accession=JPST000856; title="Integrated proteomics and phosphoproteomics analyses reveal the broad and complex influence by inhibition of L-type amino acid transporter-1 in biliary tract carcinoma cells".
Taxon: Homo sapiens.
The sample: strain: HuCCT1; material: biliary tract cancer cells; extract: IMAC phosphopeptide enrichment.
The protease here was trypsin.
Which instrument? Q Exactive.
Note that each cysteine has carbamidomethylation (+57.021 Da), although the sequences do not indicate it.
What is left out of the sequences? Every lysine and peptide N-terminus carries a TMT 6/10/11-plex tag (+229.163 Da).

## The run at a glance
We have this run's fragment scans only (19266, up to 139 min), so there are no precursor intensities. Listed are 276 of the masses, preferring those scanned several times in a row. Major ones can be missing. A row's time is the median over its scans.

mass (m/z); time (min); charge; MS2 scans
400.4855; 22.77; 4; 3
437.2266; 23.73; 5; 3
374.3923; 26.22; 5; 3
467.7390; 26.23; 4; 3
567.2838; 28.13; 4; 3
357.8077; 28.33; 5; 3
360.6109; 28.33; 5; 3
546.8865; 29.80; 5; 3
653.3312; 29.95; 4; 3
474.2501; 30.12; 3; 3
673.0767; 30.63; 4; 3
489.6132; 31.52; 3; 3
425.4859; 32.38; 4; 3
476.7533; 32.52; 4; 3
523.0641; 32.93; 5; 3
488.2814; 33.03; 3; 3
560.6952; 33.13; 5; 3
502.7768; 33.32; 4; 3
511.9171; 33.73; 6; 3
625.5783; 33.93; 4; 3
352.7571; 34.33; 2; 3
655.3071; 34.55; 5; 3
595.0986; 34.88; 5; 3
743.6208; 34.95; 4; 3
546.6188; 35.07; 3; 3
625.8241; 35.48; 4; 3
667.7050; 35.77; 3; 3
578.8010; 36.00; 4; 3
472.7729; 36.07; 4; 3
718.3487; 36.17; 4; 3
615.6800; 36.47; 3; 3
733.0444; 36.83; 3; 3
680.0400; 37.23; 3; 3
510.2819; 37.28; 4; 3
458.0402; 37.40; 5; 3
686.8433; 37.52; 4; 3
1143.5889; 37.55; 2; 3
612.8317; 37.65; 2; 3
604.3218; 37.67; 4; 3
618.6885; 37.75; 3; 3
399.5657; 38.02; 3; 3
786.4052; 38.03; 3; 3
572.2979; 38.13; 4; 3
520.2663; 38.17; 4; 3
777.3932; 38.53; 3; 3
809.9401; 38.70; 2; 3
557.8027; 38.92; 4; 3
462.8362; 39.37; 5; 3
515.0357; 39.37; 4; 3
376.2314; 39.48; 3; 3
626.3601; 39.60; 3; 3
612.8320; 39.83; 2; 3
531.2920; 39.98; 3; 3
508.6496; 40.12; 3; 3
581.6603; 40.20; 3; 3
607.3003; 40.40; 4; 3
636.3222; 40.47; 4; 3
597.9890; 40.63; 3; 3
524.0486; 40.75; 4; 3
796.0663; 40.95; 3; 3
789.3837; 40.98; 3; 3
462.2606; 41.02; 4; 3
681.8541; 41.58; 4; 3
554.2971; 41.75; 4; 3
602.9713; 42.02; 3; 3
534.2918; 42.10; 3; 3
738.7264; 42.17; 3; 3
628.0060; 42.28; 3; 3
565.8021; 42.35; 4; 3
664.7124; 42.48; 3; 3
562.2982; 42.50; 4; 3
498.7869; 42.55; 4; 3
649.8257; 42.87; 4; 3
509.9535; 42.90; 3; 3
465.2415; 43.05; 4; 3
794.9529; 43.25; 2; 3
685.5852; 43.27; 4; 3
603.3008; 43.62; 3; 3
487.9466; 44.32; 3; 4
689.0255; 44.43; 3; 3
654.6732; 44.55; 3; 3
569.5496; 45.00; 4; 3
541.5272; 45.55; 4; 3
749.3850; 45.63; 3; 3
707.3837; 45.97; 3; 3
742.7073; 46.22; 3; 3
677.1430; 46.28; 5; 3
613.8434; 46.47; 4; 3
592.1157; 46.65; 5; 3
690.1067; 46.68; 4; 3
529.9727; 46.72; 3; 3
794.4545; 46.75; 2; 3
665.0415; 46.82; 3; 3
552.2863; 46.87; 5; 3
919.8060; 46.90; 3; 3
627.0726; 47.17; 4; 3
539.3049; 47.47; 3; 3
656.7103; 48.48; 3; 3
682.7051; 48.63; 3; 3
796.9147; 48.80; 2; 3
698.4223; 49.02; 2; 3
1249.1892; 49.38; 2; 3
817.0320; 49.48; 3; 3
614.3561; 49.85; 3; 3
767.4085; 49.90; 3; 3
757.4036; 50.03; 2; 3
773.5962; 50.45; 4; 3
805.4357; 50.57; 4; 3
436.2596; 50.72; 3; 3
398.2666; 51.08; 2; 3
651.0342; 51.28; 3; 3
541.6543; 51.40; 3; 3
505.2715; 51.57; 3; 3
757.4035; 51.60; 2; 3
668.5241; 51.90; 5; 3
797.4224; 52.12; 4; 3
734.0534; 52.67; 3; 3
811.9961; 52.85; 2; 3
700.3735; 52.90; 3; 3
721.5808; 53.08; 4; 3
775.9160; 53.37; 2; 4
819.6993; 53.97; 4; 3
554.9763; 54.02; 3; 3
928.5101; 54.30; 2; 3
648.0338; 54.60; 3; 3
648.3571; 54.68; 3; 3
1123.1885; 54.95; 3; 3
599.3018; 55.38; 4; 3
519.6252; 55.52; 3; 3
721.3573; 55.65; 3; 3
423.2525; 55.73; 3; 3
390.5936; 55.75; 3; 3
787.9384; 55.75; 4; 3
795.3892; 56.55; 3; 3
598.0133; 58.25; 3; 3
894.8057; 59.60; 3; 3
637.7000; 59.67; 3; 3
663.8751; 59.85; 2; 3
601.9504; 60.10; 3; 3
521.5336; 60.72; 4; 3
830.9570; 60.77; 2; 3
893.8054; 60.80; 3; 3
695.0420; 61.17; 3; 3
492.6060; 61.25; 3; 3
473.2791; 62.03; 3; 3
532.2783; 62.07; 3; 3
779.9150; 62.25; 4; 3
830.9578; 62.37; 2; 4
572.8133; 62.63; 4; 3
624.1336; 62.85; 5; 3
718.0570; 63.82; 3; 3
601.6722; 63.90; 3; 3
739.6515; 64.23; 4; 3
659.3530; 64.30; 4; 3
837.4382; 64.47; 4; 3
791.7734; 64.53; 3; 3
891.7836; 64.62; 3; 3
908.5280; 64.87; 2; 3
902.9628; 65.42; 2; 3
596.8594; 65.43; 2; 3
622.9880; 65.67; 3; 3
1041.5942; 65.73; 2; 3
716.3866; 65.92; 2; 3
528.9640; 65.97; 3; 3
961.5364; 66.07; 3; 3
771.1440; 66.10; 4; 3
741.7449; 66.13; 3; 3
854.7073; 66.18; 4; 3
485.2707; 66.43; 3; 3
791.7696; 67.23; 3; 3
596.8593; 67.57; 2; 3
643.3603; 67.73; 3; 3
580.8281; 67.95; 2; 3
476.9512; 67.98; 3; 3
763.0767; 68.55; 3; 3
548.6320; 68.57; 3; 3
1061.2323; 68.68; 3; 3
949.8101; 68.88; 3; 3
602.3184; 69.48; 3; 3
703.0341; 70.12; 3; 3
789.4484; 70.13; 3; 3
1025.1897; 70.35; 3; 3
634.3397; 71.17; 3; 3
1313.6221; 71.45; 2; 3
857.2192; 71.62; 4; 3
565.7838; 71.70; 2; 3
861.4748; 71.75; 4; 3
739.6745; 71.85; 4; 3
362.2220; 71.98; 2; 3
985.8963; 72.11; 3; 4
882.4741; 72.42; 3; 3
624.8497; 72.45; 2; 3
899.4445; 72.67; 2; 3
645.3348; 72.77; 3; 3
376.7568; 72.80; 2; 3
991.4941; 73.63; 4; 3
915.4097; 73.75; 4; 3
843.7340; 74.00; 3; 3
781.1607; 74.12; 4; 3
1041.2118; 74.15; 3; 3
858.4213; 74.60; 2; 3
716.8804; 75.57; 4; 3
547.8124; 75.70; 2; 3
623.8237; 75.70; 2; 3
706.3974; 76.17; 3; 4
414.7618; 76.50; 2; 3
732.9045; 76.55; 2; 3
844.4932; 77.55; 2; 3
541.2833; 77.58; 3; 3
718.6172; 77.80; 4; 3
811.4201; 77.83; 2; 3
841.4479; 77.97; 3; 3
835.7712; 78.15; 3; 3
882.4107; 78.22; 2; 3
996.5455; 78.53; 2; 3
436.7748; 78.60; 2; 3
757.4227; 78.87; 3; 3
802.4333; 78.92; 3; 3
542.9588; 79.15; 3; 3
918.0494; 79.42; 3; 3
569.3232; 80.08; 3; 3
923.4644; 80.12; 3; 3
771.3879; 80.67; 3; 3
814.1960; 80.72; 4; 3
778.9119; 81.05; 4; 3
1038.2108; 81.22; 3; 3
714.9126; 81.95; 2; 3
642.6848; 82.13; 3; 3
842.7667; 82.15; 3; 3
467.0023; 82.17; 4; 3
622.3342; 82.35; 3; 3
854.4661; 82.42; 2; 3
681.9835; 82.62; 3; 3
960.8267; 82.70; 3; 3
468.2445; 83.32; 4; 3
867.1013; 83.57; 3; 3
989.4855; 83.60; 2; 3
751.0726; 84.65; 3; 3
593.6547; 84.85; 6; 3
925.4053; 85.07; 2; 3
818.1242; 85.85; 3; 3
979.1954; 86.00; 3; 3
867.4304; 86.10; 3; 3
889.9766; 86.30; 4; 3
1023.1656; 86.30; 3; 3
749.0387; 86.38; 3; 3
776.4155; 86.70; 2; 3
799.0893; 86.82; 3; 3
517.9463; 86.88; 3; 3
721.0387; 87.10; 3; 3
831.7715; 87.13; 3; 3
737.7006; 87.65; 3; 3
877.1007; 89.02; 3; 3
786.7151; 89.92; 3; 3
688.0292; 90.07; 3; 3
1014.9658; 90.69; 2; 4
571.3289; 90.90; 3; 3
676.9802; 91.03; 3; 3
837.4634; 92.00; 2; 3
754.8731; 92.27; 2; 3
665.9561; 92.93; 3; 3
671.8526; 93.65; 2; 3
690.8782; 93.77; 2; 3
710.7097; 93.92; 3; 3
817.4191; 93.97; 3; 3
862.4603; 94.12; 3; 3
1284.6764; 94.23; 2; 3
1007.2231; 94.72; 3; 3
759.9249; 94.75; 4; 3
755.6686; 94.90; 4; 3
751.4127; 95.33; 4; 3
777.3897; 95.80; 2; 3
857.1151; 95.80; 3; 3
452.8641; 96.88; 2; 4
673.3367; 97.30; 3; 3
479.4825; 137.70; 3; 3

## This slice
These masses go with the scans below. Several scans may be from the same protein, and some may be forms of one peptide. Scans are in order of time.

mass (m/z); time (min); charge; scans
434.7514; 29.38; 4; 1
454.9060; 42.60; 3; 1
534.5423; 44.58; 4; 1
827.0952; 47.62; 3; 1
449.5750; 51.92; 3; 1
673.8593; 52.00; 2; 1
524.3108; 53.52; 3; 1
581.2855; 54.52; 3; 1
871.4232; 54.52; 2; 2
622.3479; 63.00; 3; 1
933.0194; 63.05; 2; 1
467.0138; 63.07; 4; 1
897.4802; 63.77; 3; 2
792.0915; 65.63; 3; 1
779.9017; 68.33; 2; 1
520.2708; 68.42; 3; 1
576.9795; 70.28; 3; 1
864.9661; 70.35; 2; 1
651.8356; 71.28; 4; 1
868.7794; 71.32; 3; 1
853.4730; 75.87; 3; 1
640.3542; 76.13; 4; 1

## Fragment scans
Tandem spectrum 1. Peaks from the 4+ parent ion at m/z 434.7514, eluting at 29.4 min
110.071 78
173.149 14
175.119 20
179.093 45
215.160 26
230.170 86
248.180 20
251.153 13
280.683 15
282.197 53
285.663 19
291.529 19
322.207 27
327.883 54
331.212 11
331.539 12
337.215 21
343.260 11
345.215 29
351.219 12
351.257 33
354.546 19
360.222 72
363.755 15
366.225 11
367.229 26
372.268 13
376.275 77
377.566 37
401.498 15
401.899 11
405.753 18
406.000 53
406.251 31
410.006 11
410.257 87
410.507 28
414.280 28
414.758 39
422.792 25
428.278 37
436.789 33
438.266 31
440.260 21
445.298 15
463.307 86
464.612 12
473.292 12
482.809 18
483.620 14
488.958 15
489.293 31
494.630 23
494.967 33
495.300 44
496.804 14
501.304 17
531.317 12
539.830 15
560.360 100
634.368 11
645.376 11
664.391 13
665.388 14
Marked peaks:
| m/z | ion |
|---|---|
| 110.071 | immonium H |
| 230.170 | cleaved tag |
| 280.683 | y3(2+) |
| 291.529 | b3(3+) |
| 337.215 | b4(3+) |
| 363.755 | b2-NH3(2+) |
| 372.268 | b2(2+) |
| 376.275 | y1 |
| 410.257 | prec-H3PO4(4+) |
| 410.507 | prec-H3PO4(4+)+i |
| 428.278 | b3-NH3(2+) |
| 436.789 | b3(2+) |
| 445.298 | y2-H2O |
| 463.307 | y2 |
| 496.804 | b4-NH3(2+) |
| 539.830 | b5-H3PO4(2+) |
| 560.360 | y3 |
Putative peptide: KREHS[Phospho]PSK
Estimated confidence: high
Alternatives: none close
From: Pre-mRNA-splicing factor 38B (PRPF38B, Q5VTL8)

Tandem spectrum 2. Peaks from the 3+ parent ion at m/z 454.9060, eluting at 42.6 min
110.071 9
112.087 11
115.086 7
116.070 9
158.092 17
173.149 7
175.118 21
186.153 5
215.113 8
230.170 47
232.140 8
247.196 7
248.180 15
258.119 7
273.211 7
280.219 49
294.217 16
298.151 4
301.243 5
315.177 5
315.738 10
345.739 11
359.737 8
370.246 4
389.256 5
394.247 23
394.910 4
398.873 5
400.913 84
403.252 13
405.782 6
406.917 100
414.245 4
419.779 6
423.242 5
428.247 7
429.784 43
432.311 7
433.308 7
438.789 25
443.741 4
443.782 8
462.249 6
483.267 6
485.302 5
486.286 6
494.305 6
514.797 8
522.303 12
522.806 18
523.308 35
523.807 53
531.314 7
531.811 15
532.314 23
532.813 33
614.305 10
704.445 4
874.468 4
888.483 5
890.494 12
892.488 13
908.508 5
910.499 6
Marked peaks:
| m/z | ion |
|---|---|
| 112.087 | immonium R-NH3 |
| 158.092 | y1-NH3 |
| 175.118 | y1 |
| 215.113 | y2-NH3 |
| 230.170 | cleaved tag |
| 232.140 | y2 |
| 294.217 | b1(2+) |
| 315.177 | y3-CH4SO |
| 359.737 | b2(2+) |
| 394.247 | b3-H3PO4(2+) |
| 414.245 | y4-CH4SO |
| 443.782 | b4-H3PO4(2+) |
Putative peptide: KMS[Phospho]VM[Oxidation]GR
Estimated confidence: fairly high
Alternatives: none close
From: Pogo transposable element with ZNF domain (POGZ, Q7Z3K3)

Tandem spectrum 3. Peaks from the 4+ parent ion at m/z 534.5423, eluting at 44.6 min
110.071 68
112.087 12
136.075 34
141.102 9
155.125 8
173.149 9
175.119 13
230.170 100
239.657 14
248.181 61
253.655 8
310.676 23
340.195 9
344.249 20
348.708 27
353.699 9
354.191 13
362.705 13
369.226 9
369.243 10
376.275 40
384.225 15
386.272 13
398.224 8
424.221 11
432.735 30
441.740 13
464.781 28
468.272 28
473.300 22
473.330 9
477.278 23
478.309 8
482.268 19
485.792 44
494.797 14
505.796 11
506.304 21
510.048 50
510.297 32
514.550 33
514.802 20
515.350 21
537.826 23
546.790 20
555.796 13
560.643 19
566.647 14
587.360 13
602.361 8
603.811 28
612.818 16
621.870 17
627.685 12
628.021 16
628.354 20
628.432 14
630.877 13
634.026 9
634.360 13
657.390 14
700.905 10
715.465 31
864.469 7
Marked peaks:
| m/z | ion |
|---|---|
| 110.071 | immonium H |
| 112.087 | immonium R-NH3 |
| 230.170 | cleaved tag |
| 253.655 | b2-NH3(2+) |
| 310.676 | b3-NH3(2+) |
| 353.699 | b4-H2O(2+) |
| 354.191 | b4-NH3(2+) |
| 362.705 | b4(2+) |
| 376.275 | y1 |
| 386.272 | b1 |
| 398.224 | b5(2+) |
| 432.735 | b6-H3PO4(2+) |
| 473.300 | y6(2+) |
| 482.268 | b7-H3PO4(2+) |
| 506.304 | b2-NH3 |
| 510.048 | prec-H3PO4(4+) |
| 510.297 | prec-H3PO4(4+)+i |
| 515.350 | y2-NH3 |
| 537.826 | y7(2+) |
| 546.790 | b8-H3PO4(2+) |
| 587.360 | y8(2+) |
| 603.811 | b9-H3PO4(2+) |
| 621.870 | y9-H3PO4(2+) |
| 628.432 | y3-NH3 |
| 657.390 | y10-H3PO4(2+) |
| 700.905 | y11-H3PO4(2+) |
| 715.465 | y4-NH3 |
| 864.469 | b6-H3PO4 |
Putative peptide: RHNSAS[Phospho]VENVSLRK
Estimated confidence: fairly high
Alternatives: none close
From: Insulin receptor substrate 2 (IRS2, Q9Y4H2)

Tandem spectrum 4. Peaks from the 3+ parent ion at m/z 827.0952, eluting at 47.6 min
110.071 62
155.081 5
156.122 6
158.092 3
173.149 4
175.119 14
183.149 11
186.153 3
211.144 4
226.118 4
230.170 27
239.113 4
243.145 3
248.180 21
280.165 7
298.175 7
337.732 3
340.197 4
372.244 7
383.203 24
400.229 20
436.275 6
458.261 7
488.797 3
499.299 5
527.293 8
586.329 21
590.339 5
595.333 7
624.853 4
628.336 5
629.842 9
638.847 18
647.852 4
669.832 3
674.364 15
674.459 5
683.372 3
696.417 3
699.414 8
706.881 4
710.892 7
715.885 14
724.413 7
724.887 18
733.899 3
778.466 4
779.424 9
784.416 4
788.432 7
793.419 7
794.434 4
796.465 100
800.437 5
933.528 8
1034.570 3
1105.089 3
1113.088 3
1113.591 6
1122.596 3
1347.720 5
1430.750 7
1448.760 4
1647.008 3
Marked peaks:
| m/z | ion |
|---|---|
| 110.071 | immonium H |
| 155.081 | int(PG) |
| 158.092 | y1-NH3 |
| 175.119 | y1 |
| 183.149 | int(PI-CO) |
| 211.144 | int(PI) |
| 226.118 | int(PGA) |
| 230.170 | cleaved tag |
| 239.113 | int(TH) |
| 280.165 | int(PIS-H2O) |
| 298.175 | int(PIS) |
| 337.732 | b2(2+) |
| 372.244 | b3-H3PO4(2+) |
| 383.203 | y4-NH3 |
| 400.229 | y4 |
| 436.275 | b4-H3PO4(2+) |
| 458.261 | y9-H2O(2+) |
| 499.299 | y5 |
| 586.329 | y6 |
| 595.333 | b8-H3PO4(2+) |
| 638.847 | b9-H3PO4(2+) |
| 674.364 | b10-H3PO4(2+) |
| 674.459 | b2 |
| 699.414 | y7 |
| 724.887 | b11-H3PO4(2+) |
| 793.419 | b12-H3PO4(2+) |
| 794.434 | prec-H3PO4(3+) |
| 796.465 | y8 |
| 933.528 | y9 |
| 1034.570 | y10 |
| 1347.720 | b10-H3PO4 |
| 1448.760 | b11-H3PO4 |
Putative peptide: SKS[Phospho]QSSGSSATHPISVPGAR
Estimated confidence: fairly high
Alternatives: SKSQSSGS[Phospho]SATHPISVPGAR [very low]
From: Insulin receptor substrate 2 (IRS2, Q9Y4H2)

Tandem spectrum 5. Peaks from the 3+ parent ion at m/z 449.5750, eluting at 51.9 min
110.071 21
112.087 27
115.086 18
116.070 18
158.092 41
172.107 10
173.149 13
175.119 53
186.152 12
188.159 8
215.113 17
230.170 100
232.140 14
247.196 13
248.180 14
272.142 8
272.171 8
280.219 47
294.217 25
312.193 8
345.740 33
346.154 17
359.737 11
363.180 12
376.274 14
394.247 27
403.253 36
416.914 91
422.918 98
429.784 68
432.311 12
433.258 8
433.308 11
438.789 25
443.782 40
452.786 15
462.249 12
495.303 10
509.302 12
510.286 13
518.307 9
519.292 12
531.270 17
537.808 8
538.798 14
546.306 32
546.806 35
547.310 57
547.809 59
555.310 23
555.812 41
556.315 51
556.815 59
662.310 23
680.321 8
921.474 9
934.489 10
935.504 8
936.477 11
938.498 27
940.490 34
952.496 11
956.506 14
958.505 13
Against scan 2, the neutral mass is about 15.99 Da lighter. Recurring here: scan 2's b1(2+), b2(2+), y1 and y2.
Marked peaks:
| m/z | ion |
|---|---|
| 112.087 | immonium R-NH3 |
| 158.092 | y1-NH3 |
| 175.119 | y1 |
| 215.113 | y2-NH3 |
| 230.170 | cleaved tag |
| 232.140 | y2 |
| 294.217 | b1(2+) |
| 346.154 | y3-NH3 |
| 359.737 | b2(2+) |
| 363.180 | y3 |
| 394.247 | b3-H3PO4(2+) |
| 416.914 | prec-H3PO4(3+) |
| 443.782 | b4-H3PO4(2+) |
| 462.249 | y4 |
| 509.302 | b5-H3PO4(2+) |
| 531.270 | y5-H3PO4 |
| 537.808 | b6-H3PO4(2+) |
| 662.310 | y6-H3PO4 |
Putative peptide: KMS[Phospho]VMGR
Estimated confidence: high
Alternatives: none close
From: Pogo transposable element with ZNF domain (POGZ, Q7Z3K3)

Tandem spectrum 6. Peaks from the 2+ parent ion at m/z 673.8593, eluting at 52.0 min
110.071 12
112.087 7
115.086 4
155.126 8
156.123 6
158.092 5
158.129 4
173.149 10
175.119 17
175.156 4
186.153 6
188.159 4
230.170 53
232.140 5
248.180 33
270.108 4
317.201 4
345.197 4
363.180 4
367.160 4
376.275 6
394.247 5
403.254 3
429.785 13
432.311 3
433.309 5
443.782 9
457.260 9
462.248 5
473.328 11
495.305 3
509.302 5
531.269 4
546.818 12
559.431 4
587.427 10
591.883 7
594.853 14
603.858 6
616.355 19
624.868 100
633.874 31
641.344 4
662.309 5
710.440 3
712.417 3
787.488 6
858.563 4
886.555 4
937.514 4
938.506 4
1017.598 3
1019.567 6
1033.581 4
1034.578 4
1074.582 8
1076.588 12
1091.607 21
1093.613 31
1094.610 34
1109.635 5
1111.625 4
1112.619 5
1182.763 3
The same neutral mass as scan 5, at another charge and at about the same time. Recurring here: that scan's y1, y2, y3 and y4.
Marked peaks:
| m/z | ion |
|---|---|
| 112.087 | immonium R-NH3 |
| 158.092 | y1-NH3 |
| 175.119 | y1 |
| 230.170 | cleaved tag |
| 232.140 | y2 |
| 363.180 | y3 |
| 443.782 | b4-H3PO4(2+) |
| 462.248 | y4 |
| 509.302 | b5-H3PO4(2+) |
| 531.269 | y5-H3PO4 |
| 559.431 | a1 |
| 587.427 | b1 |
| 624.868 | prec-H3PO4(2+) |
| 662.309 | y6-H3PO4 |
| 787.488 | b3-H3PO4 |
| 886.555 | b4-H3PO4 |
| 1017.598 | b5-H3PO4 |
Putative peptide: KMS[Phospho]VMGR
Estimated confidence: high
Alternatives: none close
From: Pogo transposable element with ZNF domain (POGZ, Q7Z3K3)

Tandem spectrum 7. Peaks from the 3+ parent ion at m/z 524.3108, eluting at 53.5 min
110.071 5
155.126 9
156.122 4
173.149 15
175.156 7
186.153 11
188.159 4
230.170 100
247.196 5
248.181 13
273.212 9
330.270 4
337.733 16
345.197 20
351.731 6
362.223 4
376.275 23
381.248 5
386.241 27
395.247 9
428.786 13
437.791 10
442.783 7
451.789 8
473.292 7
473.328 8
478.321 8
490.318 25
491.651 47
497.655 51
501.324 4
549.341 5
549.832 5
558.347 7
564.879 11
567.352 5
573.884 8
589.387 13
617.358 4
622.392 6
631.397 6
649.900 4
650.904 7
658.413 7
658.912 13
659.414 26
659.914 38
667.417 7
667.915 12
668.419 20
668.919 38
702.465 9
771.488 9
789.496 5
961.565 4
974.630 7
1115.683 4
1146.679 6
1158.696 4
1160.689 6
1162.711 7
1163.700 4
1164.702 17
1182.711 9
Marked peaks:
| m/z | ion |
|---|---|
| 230.170 | cleaved tag |
| 345.197 | b1 |
| 351.731 | b2(2+) |
| 376.275 | y1 |
| 386.241 | b3-H3PO4(2+) |
| 442.783 | b4-H3PO4(2+) |
| 473.292 | y2-NH3 |
| 490.318 | y2 |
| 491.651 | prec-H3PO4(3+) |
| 549.341 | b6-H3PO4(2+) |
| 564.879 | y6-H3PO4(2+) |
| 589.387 | y3 |
Putative peptide: DKS[Phospho]LVNK
Estimated confidence: high
Alternatives: none close
From: Rho-related GTP-binding protein RhoD (RHOD, O00212)

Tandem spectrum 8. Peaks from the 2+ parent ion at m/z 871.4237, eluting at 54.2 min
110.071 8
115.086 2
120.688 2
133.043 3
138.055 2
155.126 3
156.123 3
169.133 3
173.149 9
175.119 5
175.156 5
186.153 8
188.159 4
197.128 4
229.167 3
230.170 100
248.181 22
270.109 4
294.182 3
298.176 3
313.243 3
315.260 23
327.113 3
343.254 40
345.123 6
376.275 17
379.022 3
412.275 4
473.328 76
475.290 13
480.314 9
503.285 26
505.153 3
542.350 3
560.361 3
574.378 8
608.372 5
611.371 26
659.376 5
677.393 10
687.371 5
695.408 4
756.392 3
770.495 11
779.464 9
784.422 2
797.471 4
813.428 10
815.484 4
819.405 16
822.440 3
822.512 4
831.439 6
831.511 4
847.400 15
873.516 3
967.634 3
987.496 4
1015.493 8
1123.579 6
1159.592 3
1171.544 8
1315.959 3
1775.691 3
Marked peaks:
| m/z | ion |
|---|---|
| 133.043 | immonium C(cam) |
| 230.170 | cleaved tag |
| 315.260 | a1 |
| 327.113 | int(CPS-H2O) |
| 343.254 | b1 |
| 345.123 | int(CPS) |
| 376.275 | y1 |
| 473.328 | y2 |
| 475.290 | a2 |
| 503.285 | b2 |
| 505.153 | int(CPSC) |
| 542.350 | y3-H2O |
| 560.361 | y3 |
| 659.376 | a4 |
| 687.371 | b4 |
| 797.471 | y6-H3PO4 |
| 819.405 | a5 |
| 822.440 | prec-H3PO4(2+) |
| 847.400 | b5 |
| 987.496 | a7 |
| 1015.493 | b7 |
| 1171.544 | b9-H3PO4 |
Putative peptide: LCPSCPAS[Phospho]SPK
Estimated confidence: medium
Alternatives: LCPSCPASS[Phospho]PK [very low]
From: Insulin receptor substrate 2 (IRS2, Q9Y4H2)

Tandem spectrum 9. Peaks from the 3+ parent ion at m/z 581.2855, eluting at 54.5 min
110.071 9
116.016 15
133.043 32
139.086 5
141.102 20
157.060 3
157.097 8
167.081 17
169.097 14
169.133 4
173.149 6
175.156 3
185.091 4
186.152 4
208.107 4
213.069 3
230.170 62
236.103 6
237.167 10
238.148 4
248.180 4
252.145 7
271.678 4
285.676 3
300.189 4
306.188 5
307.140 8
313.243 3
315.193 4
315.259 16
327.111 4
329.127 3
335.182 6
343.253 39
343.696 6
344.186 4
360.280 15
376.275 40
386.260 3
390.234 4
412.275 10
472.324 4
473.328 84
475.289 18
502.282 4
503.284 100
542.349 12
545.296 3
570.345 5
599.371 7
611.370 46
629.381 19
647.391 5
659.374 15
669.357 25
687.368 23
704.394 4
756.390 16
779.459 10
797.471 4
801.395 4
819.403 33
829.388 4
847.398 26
Marked peaks:
| m/z | ion |
|---|---|
| 133.043 | immonium C(cam) |
| 141.102 | int(PA-CO) |
| 157.097 | int(PS-CO) |
| 167.081 | int(PS-H2O) |
| 169.097 | int(PA) |
| 185.091 | int(PS) |
| 230.170 | cleaved tag |
| 237.167 | y2(2+) |
| 271.678 | y3-H3PO4(2+) |
| 315.193 | y4-H3PO4(2+) |
| 315.259 | a1 |
| 329.127 | int(CPA) |
| 343.253 | b1 |
| 376.275 | y1 |
| 473.328 | y2 |
| 475.289 | a2 |
| 503.284 | b2 |
| 542.349 | y3-H3PO4 |
| 629.381 | y4-H3PO4 |
| 659.374 | a4 |
| 669.357 | b4-H2O |
| 687.368 | b4 |
| 797.471 | y6-H3PO4 |
| 819.403 | a5 |
| 829.388 | b5-H2O |
| 847.398 | b5 |
Putative peptide: LCPSCPASS[Phospho]PK
Estimated confidence: high
Alternatives: none close
From: Insulin receptor substrate 2 (IRS2, Q9Y4H2)

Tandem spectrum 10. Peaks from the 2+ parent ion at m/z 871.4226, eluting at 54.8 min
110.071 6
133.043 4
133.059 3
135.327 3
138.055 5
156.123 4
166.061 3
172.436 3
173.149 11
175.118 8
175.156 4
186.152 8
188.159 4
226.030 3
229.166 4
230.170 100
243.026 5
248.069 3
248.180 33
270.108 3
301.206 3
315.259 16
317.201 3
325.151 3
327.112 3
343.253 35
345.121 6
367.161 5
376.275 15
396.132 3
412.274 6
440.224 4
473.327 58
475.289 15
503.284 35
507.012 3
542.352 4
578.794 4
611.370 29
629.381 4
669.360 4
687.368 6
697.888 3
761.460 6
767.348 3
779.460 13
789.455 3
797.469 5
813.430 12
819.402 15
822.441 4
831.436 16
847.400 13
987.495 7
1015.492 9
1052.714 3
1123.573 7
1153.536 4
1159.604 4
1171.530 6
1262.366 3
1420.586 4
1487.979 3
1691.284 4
The same neutral mass as scan 9, in a different charge state and at about the same time. Recurring here: scan 9's b1, b2, b4, b5, y1 and y2.
Marked peaks:
| m/z | ion |
|---|---|
| 133.043 | immonium C(cam) |
| 230.170 | cleaved tag |
| 315.259 | a1 |
| 327.112 | int(CPS-H2O) |
| 343.253 | b1 |
| 345.121 | int(CPS) |
| 376.275 | y1 |
| 473.327 | y2 |
| 475.289 | a2 |
| 503.284 | b2 |
| 542.352 | y3-H3PO4 |
| 629.381 | y4-H3PO4 |
| 669.360 | b4-H2O |
| 687.368 | b4 |
| 797.469 | y6-H3PO4 |
| 819.402 | a5 |
| 822.441 | prec-H3PO4(2+) |
| 847.400 | b5 |
| 987.495 | a7 |
| 1015.492 | b7 |
Putative peptide: LCPSCPASS[Phospho]PK
Estimated confidence: fairly high
Alternatives: LCPSCPAS[Phospho]SPK [very low]
From: Insulin receptor substrate 2 (IRS2, Q9Y4H2)

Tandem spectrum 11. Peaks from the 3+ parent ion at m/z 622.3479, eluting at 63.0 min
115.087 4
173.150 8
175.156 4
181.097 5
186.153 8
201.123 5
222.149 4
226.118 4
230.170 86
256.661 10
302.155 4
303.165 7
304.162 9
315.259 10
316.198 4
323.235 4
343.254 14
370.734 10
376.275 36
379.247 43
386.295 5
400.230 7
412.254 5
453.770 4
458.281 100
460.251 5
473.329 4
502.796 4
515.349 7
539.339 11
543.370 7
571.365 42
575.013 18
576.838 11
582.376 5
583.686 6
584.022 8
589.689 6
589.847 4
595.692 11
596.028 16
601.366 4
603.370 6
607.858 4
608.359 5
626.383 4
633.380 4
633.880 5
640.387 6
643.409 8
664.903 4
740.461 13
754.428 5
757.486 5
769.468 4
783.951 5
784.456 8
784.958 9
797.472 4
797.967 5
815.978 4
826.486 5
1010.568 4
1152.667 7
Marked peaks:
| m/z | ion |
|---|---|
| 226.118 | int(PQ) |
| 230.170 | cleaved tag |
| 315.259 | a1 |
| 343.254 | b1 |
| 370.734 | y4-NH3(2+) |
| 376.275 | y1 |
| 379.247 | y4(2+) |
| 458.281 | b2 |
| 515.349 | y2-NH3 |
| 543.370 | a3 |
| 571.365 | b3 |
| 589.689 | prec-H3PO4(3+) |
| 643.409 | y3-NH3 |
| 740.461 | y4-NH3 |
| 757.486 | y4 |
| 769.468 | b5 |
| 826.486 | b6 |
| 1010.568 | b8-H3PO4 |
Putative peptide: LDIPTGTT[Phospho]PQRK
Estimated confidence: medium
Alternatives: LDIPTGT[Phospho]TPQRK [very low]
From: Kinesin-like protein KIF11 (KIF11, P52732)

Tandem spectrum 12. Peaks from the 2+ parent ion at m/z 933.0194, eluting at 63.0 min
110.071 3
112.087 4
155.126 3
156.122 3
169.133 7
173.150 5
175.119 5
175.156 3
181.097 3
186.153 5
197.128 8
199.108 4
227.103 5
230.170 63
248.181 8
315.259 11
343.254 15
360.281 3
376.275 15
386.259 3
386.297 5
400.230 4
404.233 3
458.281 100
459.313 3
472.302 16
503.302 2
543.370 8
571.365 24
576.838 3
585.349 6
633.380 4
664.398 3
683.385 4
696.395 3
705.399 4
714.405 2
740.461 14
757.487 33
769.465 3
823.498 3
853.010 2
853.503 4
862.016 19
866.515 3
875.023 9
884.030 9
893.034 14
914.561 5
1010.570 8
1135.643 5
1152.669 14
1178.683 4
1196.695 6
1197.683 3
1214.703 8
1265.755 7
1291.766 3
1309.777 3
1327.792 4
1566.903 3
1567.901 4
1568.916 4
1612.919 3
Marked peaks:
| m/z | ion |
|---|---|
| 112.087 | immonium R-NH3 |
| 181.097 | int(PT-H2O) |
| 199.108 | int(PT) |
| 230.170 | cleaved tag |
| 315.259 | a1 |
| 343.254 | b1 |
| 376.275 | y1 |
| 458.281 | b2 |
| 543.370 | a3 |
| 571.365 | b3 |
| 696.395 | b11-H3PO4(2+) |
| 740.461 | y4-NH3 |
| 757.487 | y4 |
| 769.465 | b5 |
| 884.030 | prec-H3PO4(2+) |
| 1010.570 | b8-H3PO4 |
| 1196.695 | y9-H3PO4 |
| 1309.777 | y10-H3PO4 |
Putative peptide: LDIPTGTT[Phospho]PQRK
Estimated confidence: medium
Alternatives: LDIPTGT[Phospho]TPQRK [very low]
From: Kinesin-like protein KIF11 (KIF11, P52732)

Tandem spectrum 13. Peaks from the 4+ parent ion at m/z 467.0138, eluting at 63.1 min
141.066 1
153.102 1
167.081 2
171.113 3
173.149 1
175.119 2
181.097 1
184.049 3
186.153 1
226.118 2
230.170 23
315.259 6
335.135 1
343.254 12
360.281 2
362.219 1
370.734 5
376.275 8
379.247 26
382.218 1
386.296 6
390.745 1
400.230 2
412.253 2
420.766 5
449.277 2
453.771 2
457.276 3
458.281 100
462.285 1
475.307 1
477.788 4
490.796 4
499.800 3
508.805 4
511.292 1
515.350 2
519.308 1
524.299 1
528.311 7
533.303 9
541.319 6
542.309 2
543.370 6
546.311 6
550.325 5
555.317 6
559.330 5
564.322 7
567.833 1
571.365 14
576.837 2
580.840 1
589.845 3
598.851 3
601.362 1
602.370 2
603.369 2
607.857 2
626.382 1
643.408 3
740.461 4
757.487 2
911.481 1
Marked peaks:
| m/z | ion |
|---|---|
| 226.118 | int(PQ) |
| 230.170 | cleaved tag |
| 315.259 | a1 |
| 343.254 | b1 |
| 370.734 | y4-NH3(2+) |
| 376.275 | y1 |
| 379.247 | y4(2+) |
| 382.218 | int(PQR) |
| 420.766 | y5-H3PO4(2+) |
| 458.281 | b2 |
| 499.800 | y7-H3PO4(2+) |
| 515.350 | y2-NH3 |
| 543.370 | a3 |
| 550.325 | y8-H3PO4(2+) |
| 571.365 | b3 |
| 598.851 | y9-H3PO4(2+) |
| 643.408 | y3-NH3 |
| 740.461 | y4-NH3 |
| 757.487 | y4 |
Putative peptide: LDIPTGTT[Phospho]PQRK
Estimated confidence: fairly high
Alternatives: none close
From: Kinesin-like protein KIF11 (KIF11, P52732)

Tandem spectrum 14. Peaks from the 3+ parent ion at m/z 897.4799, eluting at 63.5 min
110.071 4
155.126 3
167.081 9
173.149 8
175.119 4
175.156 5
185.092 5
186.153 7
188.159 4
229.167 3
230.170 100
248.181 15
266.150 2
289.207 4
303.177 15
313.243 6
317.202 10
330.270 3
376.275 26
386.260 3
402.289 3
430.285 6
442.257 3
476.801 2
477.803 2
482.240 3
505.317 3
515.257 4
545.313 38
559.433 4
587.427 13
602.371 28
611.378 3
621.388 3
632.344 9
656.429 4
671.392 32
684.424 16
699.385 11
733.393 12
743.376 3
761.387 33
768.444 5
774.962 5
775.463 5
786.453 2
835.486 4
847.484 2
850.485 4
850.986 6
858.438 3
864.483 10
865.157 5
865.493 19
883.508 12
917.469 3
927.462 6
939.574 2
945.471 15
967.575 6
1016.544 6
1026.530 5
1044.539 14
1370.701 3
Marked peaks:
| m/z | ion |
|---|---|
| 167.081 | int(PS-H2O) |
| 185.092 | int(PS) |
| 230.170 | cleaved tag |
| 289.207 | a1 |
| 317.202 | b1 |
| 376.275 | y1 |
| 402.289 | a2 |
| 430.285 | b2 |
| 482.240 | y6(2+) |
| 505.317 | y2 |
| 545.313 | b3 |
| 602.371 | y3 |
| 632.344 | b4 |
| 671.392 | y4-H3PO4 |
| 684.424 | int(PSAAK) |
| 733.393 | a5 |
| 743.376 | b5-H2O |
| 761.387 | b5 |
| 768.444 | y5-H3PO4 |
| 774.962 | y11-H3PO4(2+) |
| 775.463 | y11-H3PO4(2+)+i |
| 858.438 | b6 |
| 864.483 | b13(2+) |
| 865.493 | y6-H3PO4 |
| 927.462 | b7-H2O |
| 945.471 | b7 |
| 1016.544 | a8 |
| 1026.530 | b8-H2O |
| 1044.539 | b8 |
| 1370.701 | b12 |
Putative peptide: SLDSEPSVPSAAKPPS[Phospho]PEK
Estimated confidence: fairly high
Alternatives: none close
From: Pogo transposable element with ZNF domain (POGZ, Q7Z3K3)

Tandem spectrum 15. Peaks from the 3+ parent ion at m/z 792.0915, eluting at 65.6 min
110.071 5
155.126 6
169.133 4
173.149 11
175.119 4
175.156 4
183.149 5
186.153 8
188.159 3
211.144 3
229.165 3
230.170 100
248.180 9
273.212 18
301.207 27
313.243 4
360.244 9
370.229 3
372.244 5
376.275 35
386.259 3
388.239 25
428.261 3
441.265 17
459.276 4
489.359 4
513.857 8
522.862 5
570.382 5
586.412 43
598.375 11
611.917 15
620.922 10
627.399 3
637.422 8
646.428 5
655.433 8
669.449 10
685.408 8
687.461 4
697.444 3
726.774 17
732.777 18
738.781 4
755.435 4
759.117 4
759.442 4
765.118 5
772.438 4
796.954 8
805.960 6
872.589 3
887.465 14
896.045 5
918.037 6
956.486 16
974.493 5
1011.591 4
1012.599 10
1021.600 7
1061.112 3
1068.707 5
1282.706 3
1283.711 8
Marked peaks:
| m/z | ion |
|---|---|
| 183.149 | int(PL-CO) |
| 211.144 | int(PL) |
| 230.170 | cleaved tag |
| 273.212 | a1 |
| 301.207 | b1 |
| 360.244 | a2 |
| 370.229 | b2-H2O |
| 376.275 | y1 |
| 388.239 | b2 |
| 489.359 | y2 |
| 513.857 | y5-H3PO4(2+) |
| 570.382 | a4 |
| 586.412 | y3 |
| 598.375 | b4 |
| 611.917 | y7-H3PO4(2+) |
| 669.449 | y4-H3PO4 |
| 685.408 | b5 |
| 755.435 | b11-H3PO4(2+) |
| 772.438 | b6 |
| 887.465 | b7 |
| 956.486 | b8-H3PO4 |
Putative peptide: ASPLSSDS[Phospho]PVKT[Phospho]PIK
Estimated confidence: high
Alternatives: none close
From: C2 domain-containing protein 2 (C2CD2, Q9Y426)

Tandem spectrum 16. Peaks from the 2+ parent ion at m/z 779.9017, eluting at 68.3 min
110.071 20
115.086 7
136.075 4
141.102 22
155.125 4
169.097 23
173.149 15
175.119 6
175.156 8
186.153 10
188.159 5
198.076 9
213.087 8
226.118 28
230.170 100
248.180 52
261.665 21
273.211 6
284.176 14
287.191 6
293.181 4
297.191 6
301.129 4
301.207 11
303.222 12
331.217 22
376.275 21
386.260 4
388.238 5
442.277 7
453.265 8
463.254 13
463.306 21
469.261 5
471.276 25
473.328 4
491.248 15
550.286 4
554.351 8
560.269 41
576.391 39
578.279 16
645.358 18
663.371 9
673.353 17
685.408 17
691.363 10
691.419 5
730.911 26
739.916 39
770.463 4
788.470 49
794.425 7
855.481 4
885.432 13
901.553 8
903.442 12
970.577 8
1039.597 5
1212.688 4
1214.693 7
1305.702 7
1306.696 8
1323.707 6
Marked peaks:
| m/z | ion |
|---|---|
| 230.170 | cleaved tag |
| 303.222 | a1 |
| 331.217 | b1 |
| 376.275 | y1 |
| 442.277 | y6-H2O(2+) |
| 463.254 | a2 |
| 463.306 | y2 |
| 491.248 | b2 |
| 560.269 | b3-H3PO4 |
| 576.391 | y3 |
| 673.353 | b4-H3PO4 |
| 691.419 | y4 |
| 730.911 | prec-H3PO4(2+) |
| 770.463 | y5-H2O |
| 788.470 | y5 |
| 885.432 | b6-H3PO4 |
| 901.553 | y6 |
| 970.577 | y7-H3PO4 |
Putative peptide: TCS[Phospho]LPDLSK
Estimated confidence: high
Alternatives: none close
From: Serine/threonine-protein kinase Nek1 (NEK1, Q96PY6)

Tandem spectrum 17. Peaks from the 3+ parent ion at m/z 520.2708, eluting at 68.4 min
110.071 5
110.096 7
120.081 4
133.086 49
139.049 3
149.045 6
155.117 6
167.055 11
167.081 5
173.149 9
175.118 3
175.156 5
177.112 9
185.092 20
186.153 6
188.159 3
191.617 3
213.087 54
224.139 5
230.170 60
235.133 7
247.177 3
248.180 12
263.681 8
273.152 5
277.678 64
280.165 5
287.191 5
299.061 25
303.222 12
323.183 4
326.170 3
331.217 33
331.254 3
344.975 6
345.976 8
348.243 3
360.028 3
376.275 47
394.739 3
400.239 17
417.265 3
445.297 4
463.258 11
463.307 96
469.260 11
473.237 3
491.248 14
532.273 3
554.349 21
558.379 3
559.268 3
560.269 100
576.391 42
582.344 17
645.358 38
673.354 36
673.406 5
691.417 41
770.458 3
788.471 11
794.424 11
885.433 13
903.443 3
The same neutral mass as scan 16, in a different charge state and at about the same time. Recurring here: that scan's b1, b2, y1, y2, y3, y4 and y5.
Marked peaks:
| m/z | ion |
|---|---|
| 185.092 | int(PD-CO) |
| 213.087 | int(PD) |
| 230.170 | cleaved tag |
| 303.222 | a1 |
| 326.170 | int(LPD) |
| 331.217 | b1 |
| 376.275 | y1 |
| 394.739 | y5(2+) |
| 445.297 | y2-H2O |
| 463.258 | a2 |
| 463.307 | y2 |
| 473.237 | b2-H2O |
| 491.248 | b2 |
| 558.379 | y3-H2O |
| 560.269 | b3-H3PO4 |
| 576.391 | y3 |
| 673.354 | b4-H3PO4 |
| 673.406 | y4-H2O |
| 691.417 | y4 |
| 770.458 | y5-H2O |
| 788.471 | y5 |
| 885.433 | b6-H3PO4 |
Putative peptide: TCS[Phospho]LPDLSK
Estimated confidence: high
Alternatives: none close
From: Serine/threonine-protein kinase Nek1 (NEK1, Q96PY6)

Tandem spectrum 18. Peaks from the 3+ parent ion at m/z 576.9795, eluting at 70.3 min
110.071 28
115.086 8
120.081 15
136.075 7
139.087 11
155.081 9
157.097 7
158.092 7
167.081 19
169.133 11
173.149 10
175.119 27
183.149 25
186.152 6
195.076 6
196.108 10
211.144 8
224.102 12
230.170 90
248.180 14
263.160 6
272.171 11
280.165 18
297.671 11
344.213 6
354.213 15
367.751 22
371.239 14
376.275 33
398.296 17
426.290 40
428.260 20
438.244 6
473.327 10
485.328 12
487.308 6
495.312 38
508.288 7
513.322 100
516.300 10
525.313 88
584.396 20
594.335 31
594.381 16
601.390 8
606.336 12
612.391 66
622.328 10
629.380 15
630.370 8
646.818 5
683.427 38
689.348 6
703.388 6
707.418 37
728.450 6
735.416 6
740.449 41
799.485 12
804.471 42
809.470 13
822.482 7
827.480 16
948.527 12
Marked peaks:
| m/z | ion |
|---|---|
| 155.081 | int(PG) |
| 158.092 | y1-NH3 |
| 175.119 | y1 |
| 183.149 | int(PL-CO) |
| 211.144 | int(PL) |
| 230.170 | cleaved tag |
| 263.160 | y5(2+) |
| 297.671 | y6-H3PO4(2+) |
| 354.213 | y3-NH3 |
| 371.239 | y3 |
| 398.296 | a2 |
| 426.290 | b2 |
| 428.260 | y4 |
| 485.328 | a3 |
| 495.312 | b3-H2O |
| 508.288 | y5-NH3 |
| 513.322 | b3 |
| 525.313 | y5 |
| 584.396 | a4 |
| 594.335 | y6-H3PO4 |
| 594.381 | b4-H2O |
| 612.391 | b4 |
| 683.427 | b5 |
| 707.418 | y7-H3PO4 |
| 740.449 | b6 |
| 799.485 | a7 |
| 804.471 | y8-H3PO4 |
| 809.470 | b7-H2O |
| 827.480 | b7 |
| 948.527 | y10-H3PO4 |
Putative peptide: PVSVAGSPLS[Phospho]PGPVR
Estimated confidence: high
Alternatives: none close
From: Insulin receptor substrate 2 (IRS2, Q9Y4H2)

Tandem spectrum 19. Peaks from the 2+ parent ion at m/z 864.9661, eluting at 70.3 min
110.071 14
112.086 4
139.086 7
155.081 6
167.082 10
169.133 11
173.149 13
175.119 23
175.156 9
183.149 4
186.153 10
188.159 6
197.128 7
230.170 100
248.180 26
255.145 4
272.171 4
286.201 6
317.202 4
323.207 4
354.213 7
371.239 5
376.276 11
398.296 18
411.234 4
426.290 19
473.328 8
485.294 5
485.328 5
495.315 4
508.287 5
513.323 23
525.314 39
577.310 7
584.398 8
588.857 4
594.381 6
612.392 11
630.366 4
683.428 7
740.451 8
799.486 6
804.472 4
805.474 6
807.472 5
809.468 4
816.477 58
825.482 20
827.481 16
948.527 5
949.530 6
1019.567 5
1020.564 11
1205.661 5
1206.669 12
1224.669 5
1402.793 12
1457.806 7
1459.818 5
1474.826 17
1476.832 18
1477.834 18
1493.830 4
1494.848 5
Same neutral mass as scan 18, in a different charge state and at about the same time. Shared peaks include scan 18's b3, b4, b5, b6, b7, y1, y3 and y5.
Marked peaks:
| m/z | ion |
|---|---|
| 112.086 | immonium R-NH3 |
| 175.119 | y1 |
| 230.170 | cleaved tag |
| 354.213 | y3-NH3 |
| 371.239 | y3 |
| 398.296 | a2 |
| 411.234 | y4-NH3 |
| 426.290 | b2 |
| 485.328 | a3 |
| 495.315 | b3-H2O |
| 508.287 | y5-NH3 |
| 513.323 | b3 |
| 525.314 | y5 |
| 584.398 | a4 |
| 594.381 | b4-H2O |
| 612.392 | b4 |
| 683.428 | b5 |
| 740.451 | b6 |
| 799.486 | a7 |
| 804.472 | y8-H3PO4 |
| 809.468 | b7-H2O |
| 827.481 | b7 |
| 948.527 | y10-H3PO4 |
| 1019.567 | y11-H3PO4 |
| 1205.661 | y13-H3PO4 |
Putative peptide: PVSVAGSPLS[Phospho]PGPVR
Estimated confidence: fairly high
Alternatives: PVSVAGS[Phospho]PLSPGPVR [very low]
From: Insulin receptor substrate 2 (IRS2, Q9Y4H2)

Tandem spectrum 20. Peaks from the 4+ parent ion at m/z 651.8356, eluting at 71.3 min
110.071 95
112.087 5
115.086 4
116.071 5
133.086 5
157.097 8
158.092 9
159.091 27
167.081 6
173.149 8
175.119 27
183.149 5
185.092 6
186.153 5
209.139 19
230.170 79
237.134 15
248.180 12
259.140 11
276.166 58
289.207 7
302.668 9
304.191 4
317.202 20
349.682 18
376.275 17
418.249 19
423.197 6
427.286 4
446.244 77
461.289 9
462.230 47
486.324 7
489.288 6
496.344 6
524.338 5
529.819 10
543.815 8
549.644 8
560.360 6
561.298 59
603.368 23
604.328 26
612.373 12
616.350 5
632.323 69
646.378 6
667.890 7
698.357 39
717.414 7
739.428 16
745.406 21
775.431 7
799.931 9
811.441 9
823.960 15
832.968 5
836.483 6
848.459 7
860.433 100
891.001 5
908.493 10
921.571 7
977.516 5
Marked peaks:
| m/z | ion |
|---|---|
| 110.071 | immonium H |
| 112.087 | immonium R-NH3 |
| 157.097 | int(VG) |
| 158.092 | y1-NH3 |
| 159.091 | immonium W |
| 167.081 | int(PS-H2O) |
| 175.119 | y1 |
| 185.092 | int(PS) |
| 209.139 | int(HV-CO) |
| 230.170 | cleaved tag |
| 237.134 | int(HV) |
| 259.140 | y2-NH3 |
| 276.166 | y2 |
| 289.207 | a1 |
| 317.202 | b1 |
| 349.682 | y6(2+) |
| 418.249 | a2 |
| 423.197 | int(HVGE) |
| 446.244 | b2 |
| 462.230 | y4 |
| 486.324 | int(QK) |
| 561.298 | y5 |
| 604.328 | a3 |
| 632.323 | b3 |
| 667.890 | y10-H3PO4(2+) |
| 698.357 | y6 |
| 717.414 | a4 |
| 745.406 | b4 |
| 775.431 | y12-H3PO4(2+) |
| 799.931 | b10-H3PO4(2+) |
| 811.441 | y7 |
| 823.960 | y13-H3PO4(2+) |
| 848.459 | b11-H3PO4(2+) |
| 860.433 | b5 |
| 908.493 | y8 |
| 977.516 | y9-H3PO4 |
Putative peptide: SEWLDPSQKS[Phospho]PLHVGETR
Estimated confidence: fairly high
Alternatives: none close
From: Transcription intermediary factor 1-alpha (TRIM24, O15164)

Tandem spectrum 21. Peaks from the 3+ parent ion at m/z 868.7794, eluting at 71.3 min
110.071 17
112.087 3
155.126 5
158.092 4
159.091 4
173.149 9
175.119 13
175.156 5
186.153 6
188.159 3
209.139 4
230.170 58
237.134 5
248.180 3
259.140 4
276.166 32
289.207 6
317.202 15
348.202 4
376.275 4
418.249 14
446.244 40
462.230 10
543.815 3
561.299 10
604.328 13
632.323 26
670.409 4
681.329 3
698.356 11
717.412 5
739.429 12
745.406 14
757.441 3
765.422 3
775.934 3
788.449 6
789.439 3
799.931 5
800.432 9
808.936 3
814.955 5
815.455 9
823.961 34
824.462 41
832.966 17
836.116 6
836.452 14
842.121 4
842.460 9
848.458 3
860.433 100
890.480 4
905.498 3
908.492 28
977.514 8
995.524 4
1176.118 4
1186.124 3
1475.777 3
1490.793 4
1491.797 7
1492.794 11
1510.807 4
The same neutral mass as scan 20, in a different charge state and at about the same time. Shared peaks include that scan's b4, b5, y1, y2, y4, y5, y6 and y8.
Marked peaks:
| m/z | ion |
|---|---|
| 110.071 | immonium H |
| 112.087 | immonium R-NH3 |
| 158.092 | y1-NH3 |
| 159.091 | immonium W |
| 175.119 | y1 |
| 209.139 | int(HV-CO) |
| 230.170 | cleaved tag |
| 237.134 | int(HV) |
| 259.140 | y2-NH3 |
| 276.166 | y2 |
| 289.207 | a1 |
| 317.202 | b1 |
| 348.202 | int(PLH) |
| 418.249 | a2 |
| 446.244 | b2 |
| 462.230 | y4 |
| 561.299 | y5 |
| 604.328 | a3 |
| 632.323 | b3 |
| 670.409 | int(PSQK) |
| 681.329 | y6-NH3 |
| 698.356 | y6 |
| 717.412 | a4 |
| 745.406 | b4 |
| 765.422 | b9(2+) |
| 799.931 | b10-H3PO4(2+) |
| 800.432 | b10-H3PO4(2+)+i |
| 823.961 | y13-H3PO4(2+) |
| 824.462 | y13-H3PO4(2+)+i |
| 836.116 | prec-H3PO4(3+) |
| 836.452 | prec-H3PO4(3+)+i |
| 848.458 | b11-H3PO4(2+) |
| 860.433 | b5 |
| 890.480 | y8-H2O |
| 908.492 | y8 |
| 977.514 | y9-H3PO4 |
Putative peptide: SEWLDPSQKS[Phospho]PLHVGETR
Estimated confidence: fairly high
Alternatives: SEWLDPS[Phospho]QKSPLHVGETR [very low]
From: Transcription intermediary factor 1-alpha (TRIM24, O15164)

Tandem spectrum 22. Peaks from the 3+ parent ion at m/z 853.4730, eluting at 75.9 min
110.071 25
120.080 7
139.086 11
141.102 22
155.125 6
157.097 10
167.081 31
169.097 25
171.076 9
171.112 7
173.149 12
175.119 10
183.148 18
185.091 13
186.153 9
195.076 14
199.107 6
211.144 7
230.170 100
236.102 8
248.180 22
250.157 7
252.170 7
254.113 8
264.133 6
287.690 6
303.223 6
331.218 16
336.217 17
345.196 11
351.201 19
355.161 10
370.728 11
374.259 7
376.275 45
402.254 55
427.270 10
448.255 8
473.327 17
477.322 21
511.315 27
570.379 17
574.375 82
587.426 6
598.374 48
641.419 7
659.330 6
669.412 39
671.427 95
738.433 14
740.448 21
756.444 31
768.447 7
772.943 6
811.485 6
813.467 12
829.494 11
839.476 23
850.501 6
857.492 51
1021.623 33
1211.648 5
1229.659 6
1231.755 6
Marked peaks:
| m/z | ion |
|---|---|
| 141.102 | int(AP-CO) |
| 157.097 | int(PS-CO) |
| 167.081 | int(PS-H2O) |
| 169.097 | int(AP) |
| 171.112 | int(VA) |
| 183.148 | int(PI-CO) |
| 185.091 | int(PS) |
| 199.107 | int(TP) |
| 211.144 | int(PI) |
| 230.170 | cleaved tag |
| 287.690 | y3(2+) |
| 303.223 | a1 |
| 331.218 | b1 |
| 336.217 | y4(2+) |
| 370.728 | y5-H3PO4(2+) |
| 374.259 | a2 |
| 376.275 | y1 |
| 402.254 | b2 |
| 427.270 | y6-H3PO4(2+) |
| 477.322 | y2 |
| 511.315 | y8-H3PO4(2+) |
| 570.379 | a4 |
| 574.375 | y3 |
| 598.374 | b4 |
| 641.419 | a5 |
| 669.412 | b5 |
| 671.427 | y4 |
| 738.433 | b6-H2O |
| 740.448 | y5-H3PO4 |
| 756.444 | b6 |
| 829.494 | a7 |
| 839.476 | b7-H2O |
| 857.492 | b7 |
| 1021.623 | y8-H3PO4 |
| 1211.648 | b11-H2O |
| 1229.659 | b11 |
| 1231.755 | y10-H3PO4 |
Putative peptide: TAPVASTPSSTPIPALS[Phospho]PPTK
Estimated confidence: fairly high
Alternatives: none close
From: Pogo transposable element with ZNF domain (POGZ, Q7Z3K3)

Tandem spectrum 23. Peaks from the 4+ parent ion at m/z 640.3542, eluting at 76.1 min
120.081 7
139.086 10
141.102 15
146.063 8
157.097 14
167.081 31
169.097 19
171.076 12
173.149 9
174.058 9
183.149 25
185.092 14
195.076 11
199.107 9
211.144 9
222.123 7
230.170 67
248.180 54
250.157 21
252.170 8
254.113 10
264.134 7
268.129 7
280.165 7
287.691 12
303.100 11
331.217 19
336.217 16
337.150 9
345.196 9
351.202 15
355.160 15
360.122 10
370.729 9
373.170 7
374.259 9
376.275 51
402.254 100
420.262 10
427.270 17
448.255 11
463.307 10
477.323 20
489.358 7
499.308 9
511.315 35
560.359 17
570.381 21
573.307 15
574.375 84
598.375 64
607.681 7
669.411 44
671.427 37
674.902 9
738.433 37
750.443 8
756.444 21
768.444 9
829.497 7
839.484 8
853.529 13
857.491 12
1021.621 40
The same neutral mass as scan 22, in a different charge state and at about the same time. Shared peaks include that scan's b6, b7, y1, y2, y3, y3(2+), y4 and y4(2+).
Marked peaks:
| m/z | ion |
|---|---|
| 141.102 | int(AP-CO) |
| 157.097 | int(PS-CO) |
| 167.081 | int(PS-H2O) |
| 169.097 | int(AP) |
| 183.149 | int(PI-CO) |
| 185.092 | int(PS) |
| 199.107 | int(TP) |
| 211.144 | int(PI) |
| 230.170 | cleaved tag |
| 287.691 | y3(2+) |
| 331.217 | b1 |
| 336.217 | y4(2+) |
| 370.729 | y5-H3PO4(2+) |
| 373.170 | int(STPS) |
| 374.259 | a2 |
| 376.275 | y1 |
| 402.254 | b2 |
| 427.270 | y6-H3PO4(2+) |
| 477.323 | y2 |
| 499.308 | b3 |
| 511.315 | y8-H3PO4(2+) |
| 570.381 | a4 |
| 574.375 | y3 |
| 598.375 | b4 |
| 669.411 | b5 |
| 671.427 | y4 |
| 738.433 | b6-H2O |
| 756.444 | b6 |
| 829.497 | a7 |
| 839.484 | b7-H2O |
| 853.529 | y6-H3PO4 |
| 857.491 | b7 |
| 1021.621 | y8-H3PO4 |
Putative peptide: TAPVASTPSSTPIPALS[Phospho]PPTK
Estimated confidence: high
Alternatives: none close
From: Pogo transposable element with ZNF domain (POGZ, Q7Z3K3)

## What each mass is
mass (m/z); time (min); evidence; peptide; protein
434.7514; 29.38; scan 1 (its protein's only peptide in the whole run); KREHS[Phospho]PSK; PRPF38B (rests on one peptide)
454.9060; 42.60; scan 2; KMS[Phospho]VM[Oxidation]GR; POGZ
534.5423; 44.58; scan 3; RHNSAS[Phospho]VENVSLRK; IRS2
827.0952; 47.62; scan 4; SKS[Phospho]QSSGSSATHPISVPGAR (site uncertain); IRS2
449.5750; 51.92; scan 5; KMS[Phospho]VMGR; POGZ
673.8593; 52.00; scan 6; KMS[Phospho]VMGR; POGZ
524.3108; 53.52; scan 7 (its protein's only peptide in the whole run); DKS[Phospho]LVNK; RHOD (rests on one peptide)
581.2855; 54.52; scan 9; LCPSCPASS[Phospho]PK; IRS2
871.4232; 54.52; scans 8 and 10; LCPSCPASS[Phospho]PK (site uncertain); IRS2
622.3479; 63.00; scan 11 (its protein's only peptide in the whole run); LDIPTGTT[Phospho]PQRK (site uncertain); KIF11 (rests on one peptide)
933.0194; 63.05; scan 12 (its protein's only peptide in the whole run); LDIPTGTT[Phospho]PQRK (site uncertain); KIF11 (rests on one peptide)
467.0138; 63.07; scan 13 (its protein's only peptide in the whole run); LDIPTGTT[Phospho]PQRK; KIF11 (rests on one peptide)
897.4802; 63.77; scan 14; SLDSEPSVPSAAKPPS[Phospho]PEK; POGZ
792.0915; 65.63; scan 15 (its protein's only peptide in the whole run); ASPLSSDS[Phospho]PVKT[Phospho]PIK; C2CD2 (rests on one peptide)
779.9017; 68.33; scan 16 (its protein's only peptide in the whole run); TCS[Phospho]LPDLSK; NEK1 (rests on one peptide)
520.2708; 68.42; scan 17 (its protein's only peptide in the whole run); TCS[Phospho]LPDLSK; NEK1 (rests on one peptide)
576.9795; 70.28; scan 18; PVSVAGSPLS[Phospho]PGPVR; IRS2
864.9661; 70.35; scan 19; PVSVAGSPLS[Phospho]PGPVR (site uncertain); IRS2
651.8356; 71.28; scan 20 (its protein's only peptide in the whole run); SEWLDPSQKS[Phospho]PLHVGETR; TRIM24 (rests on one peptide)
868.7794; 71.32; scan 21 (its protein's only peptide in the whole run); SEWLDPSQKS[Phospho]PLHVGETR (site uncertain); TRIM24 (rests on one peptide)
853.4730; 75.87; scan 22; TAPVASTPSSTPIPALS[Phospho]PPTK; POGZ
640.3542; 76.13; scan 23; TAPVASTPSSTPIPALS[Phospho]PPTK; POGZ

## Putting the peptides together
- Scans 2, 5, 6, 14, 22 and 23: 3 peptides of Pogo transposable element with ZNF domain (POGZ, Q7Z3K3). These scans cover residues 410-449 and 744-750 of its 1410 residues.
- Scans 3, 4, 8, 9, 10, 18 and 19: 4 peptides of Insulin receptor substrate 2 (IRS2, Q9Y4H2). These scans cover residues 304-323, 382-396, 612-622 and 1171-1184 of its 1338 residues.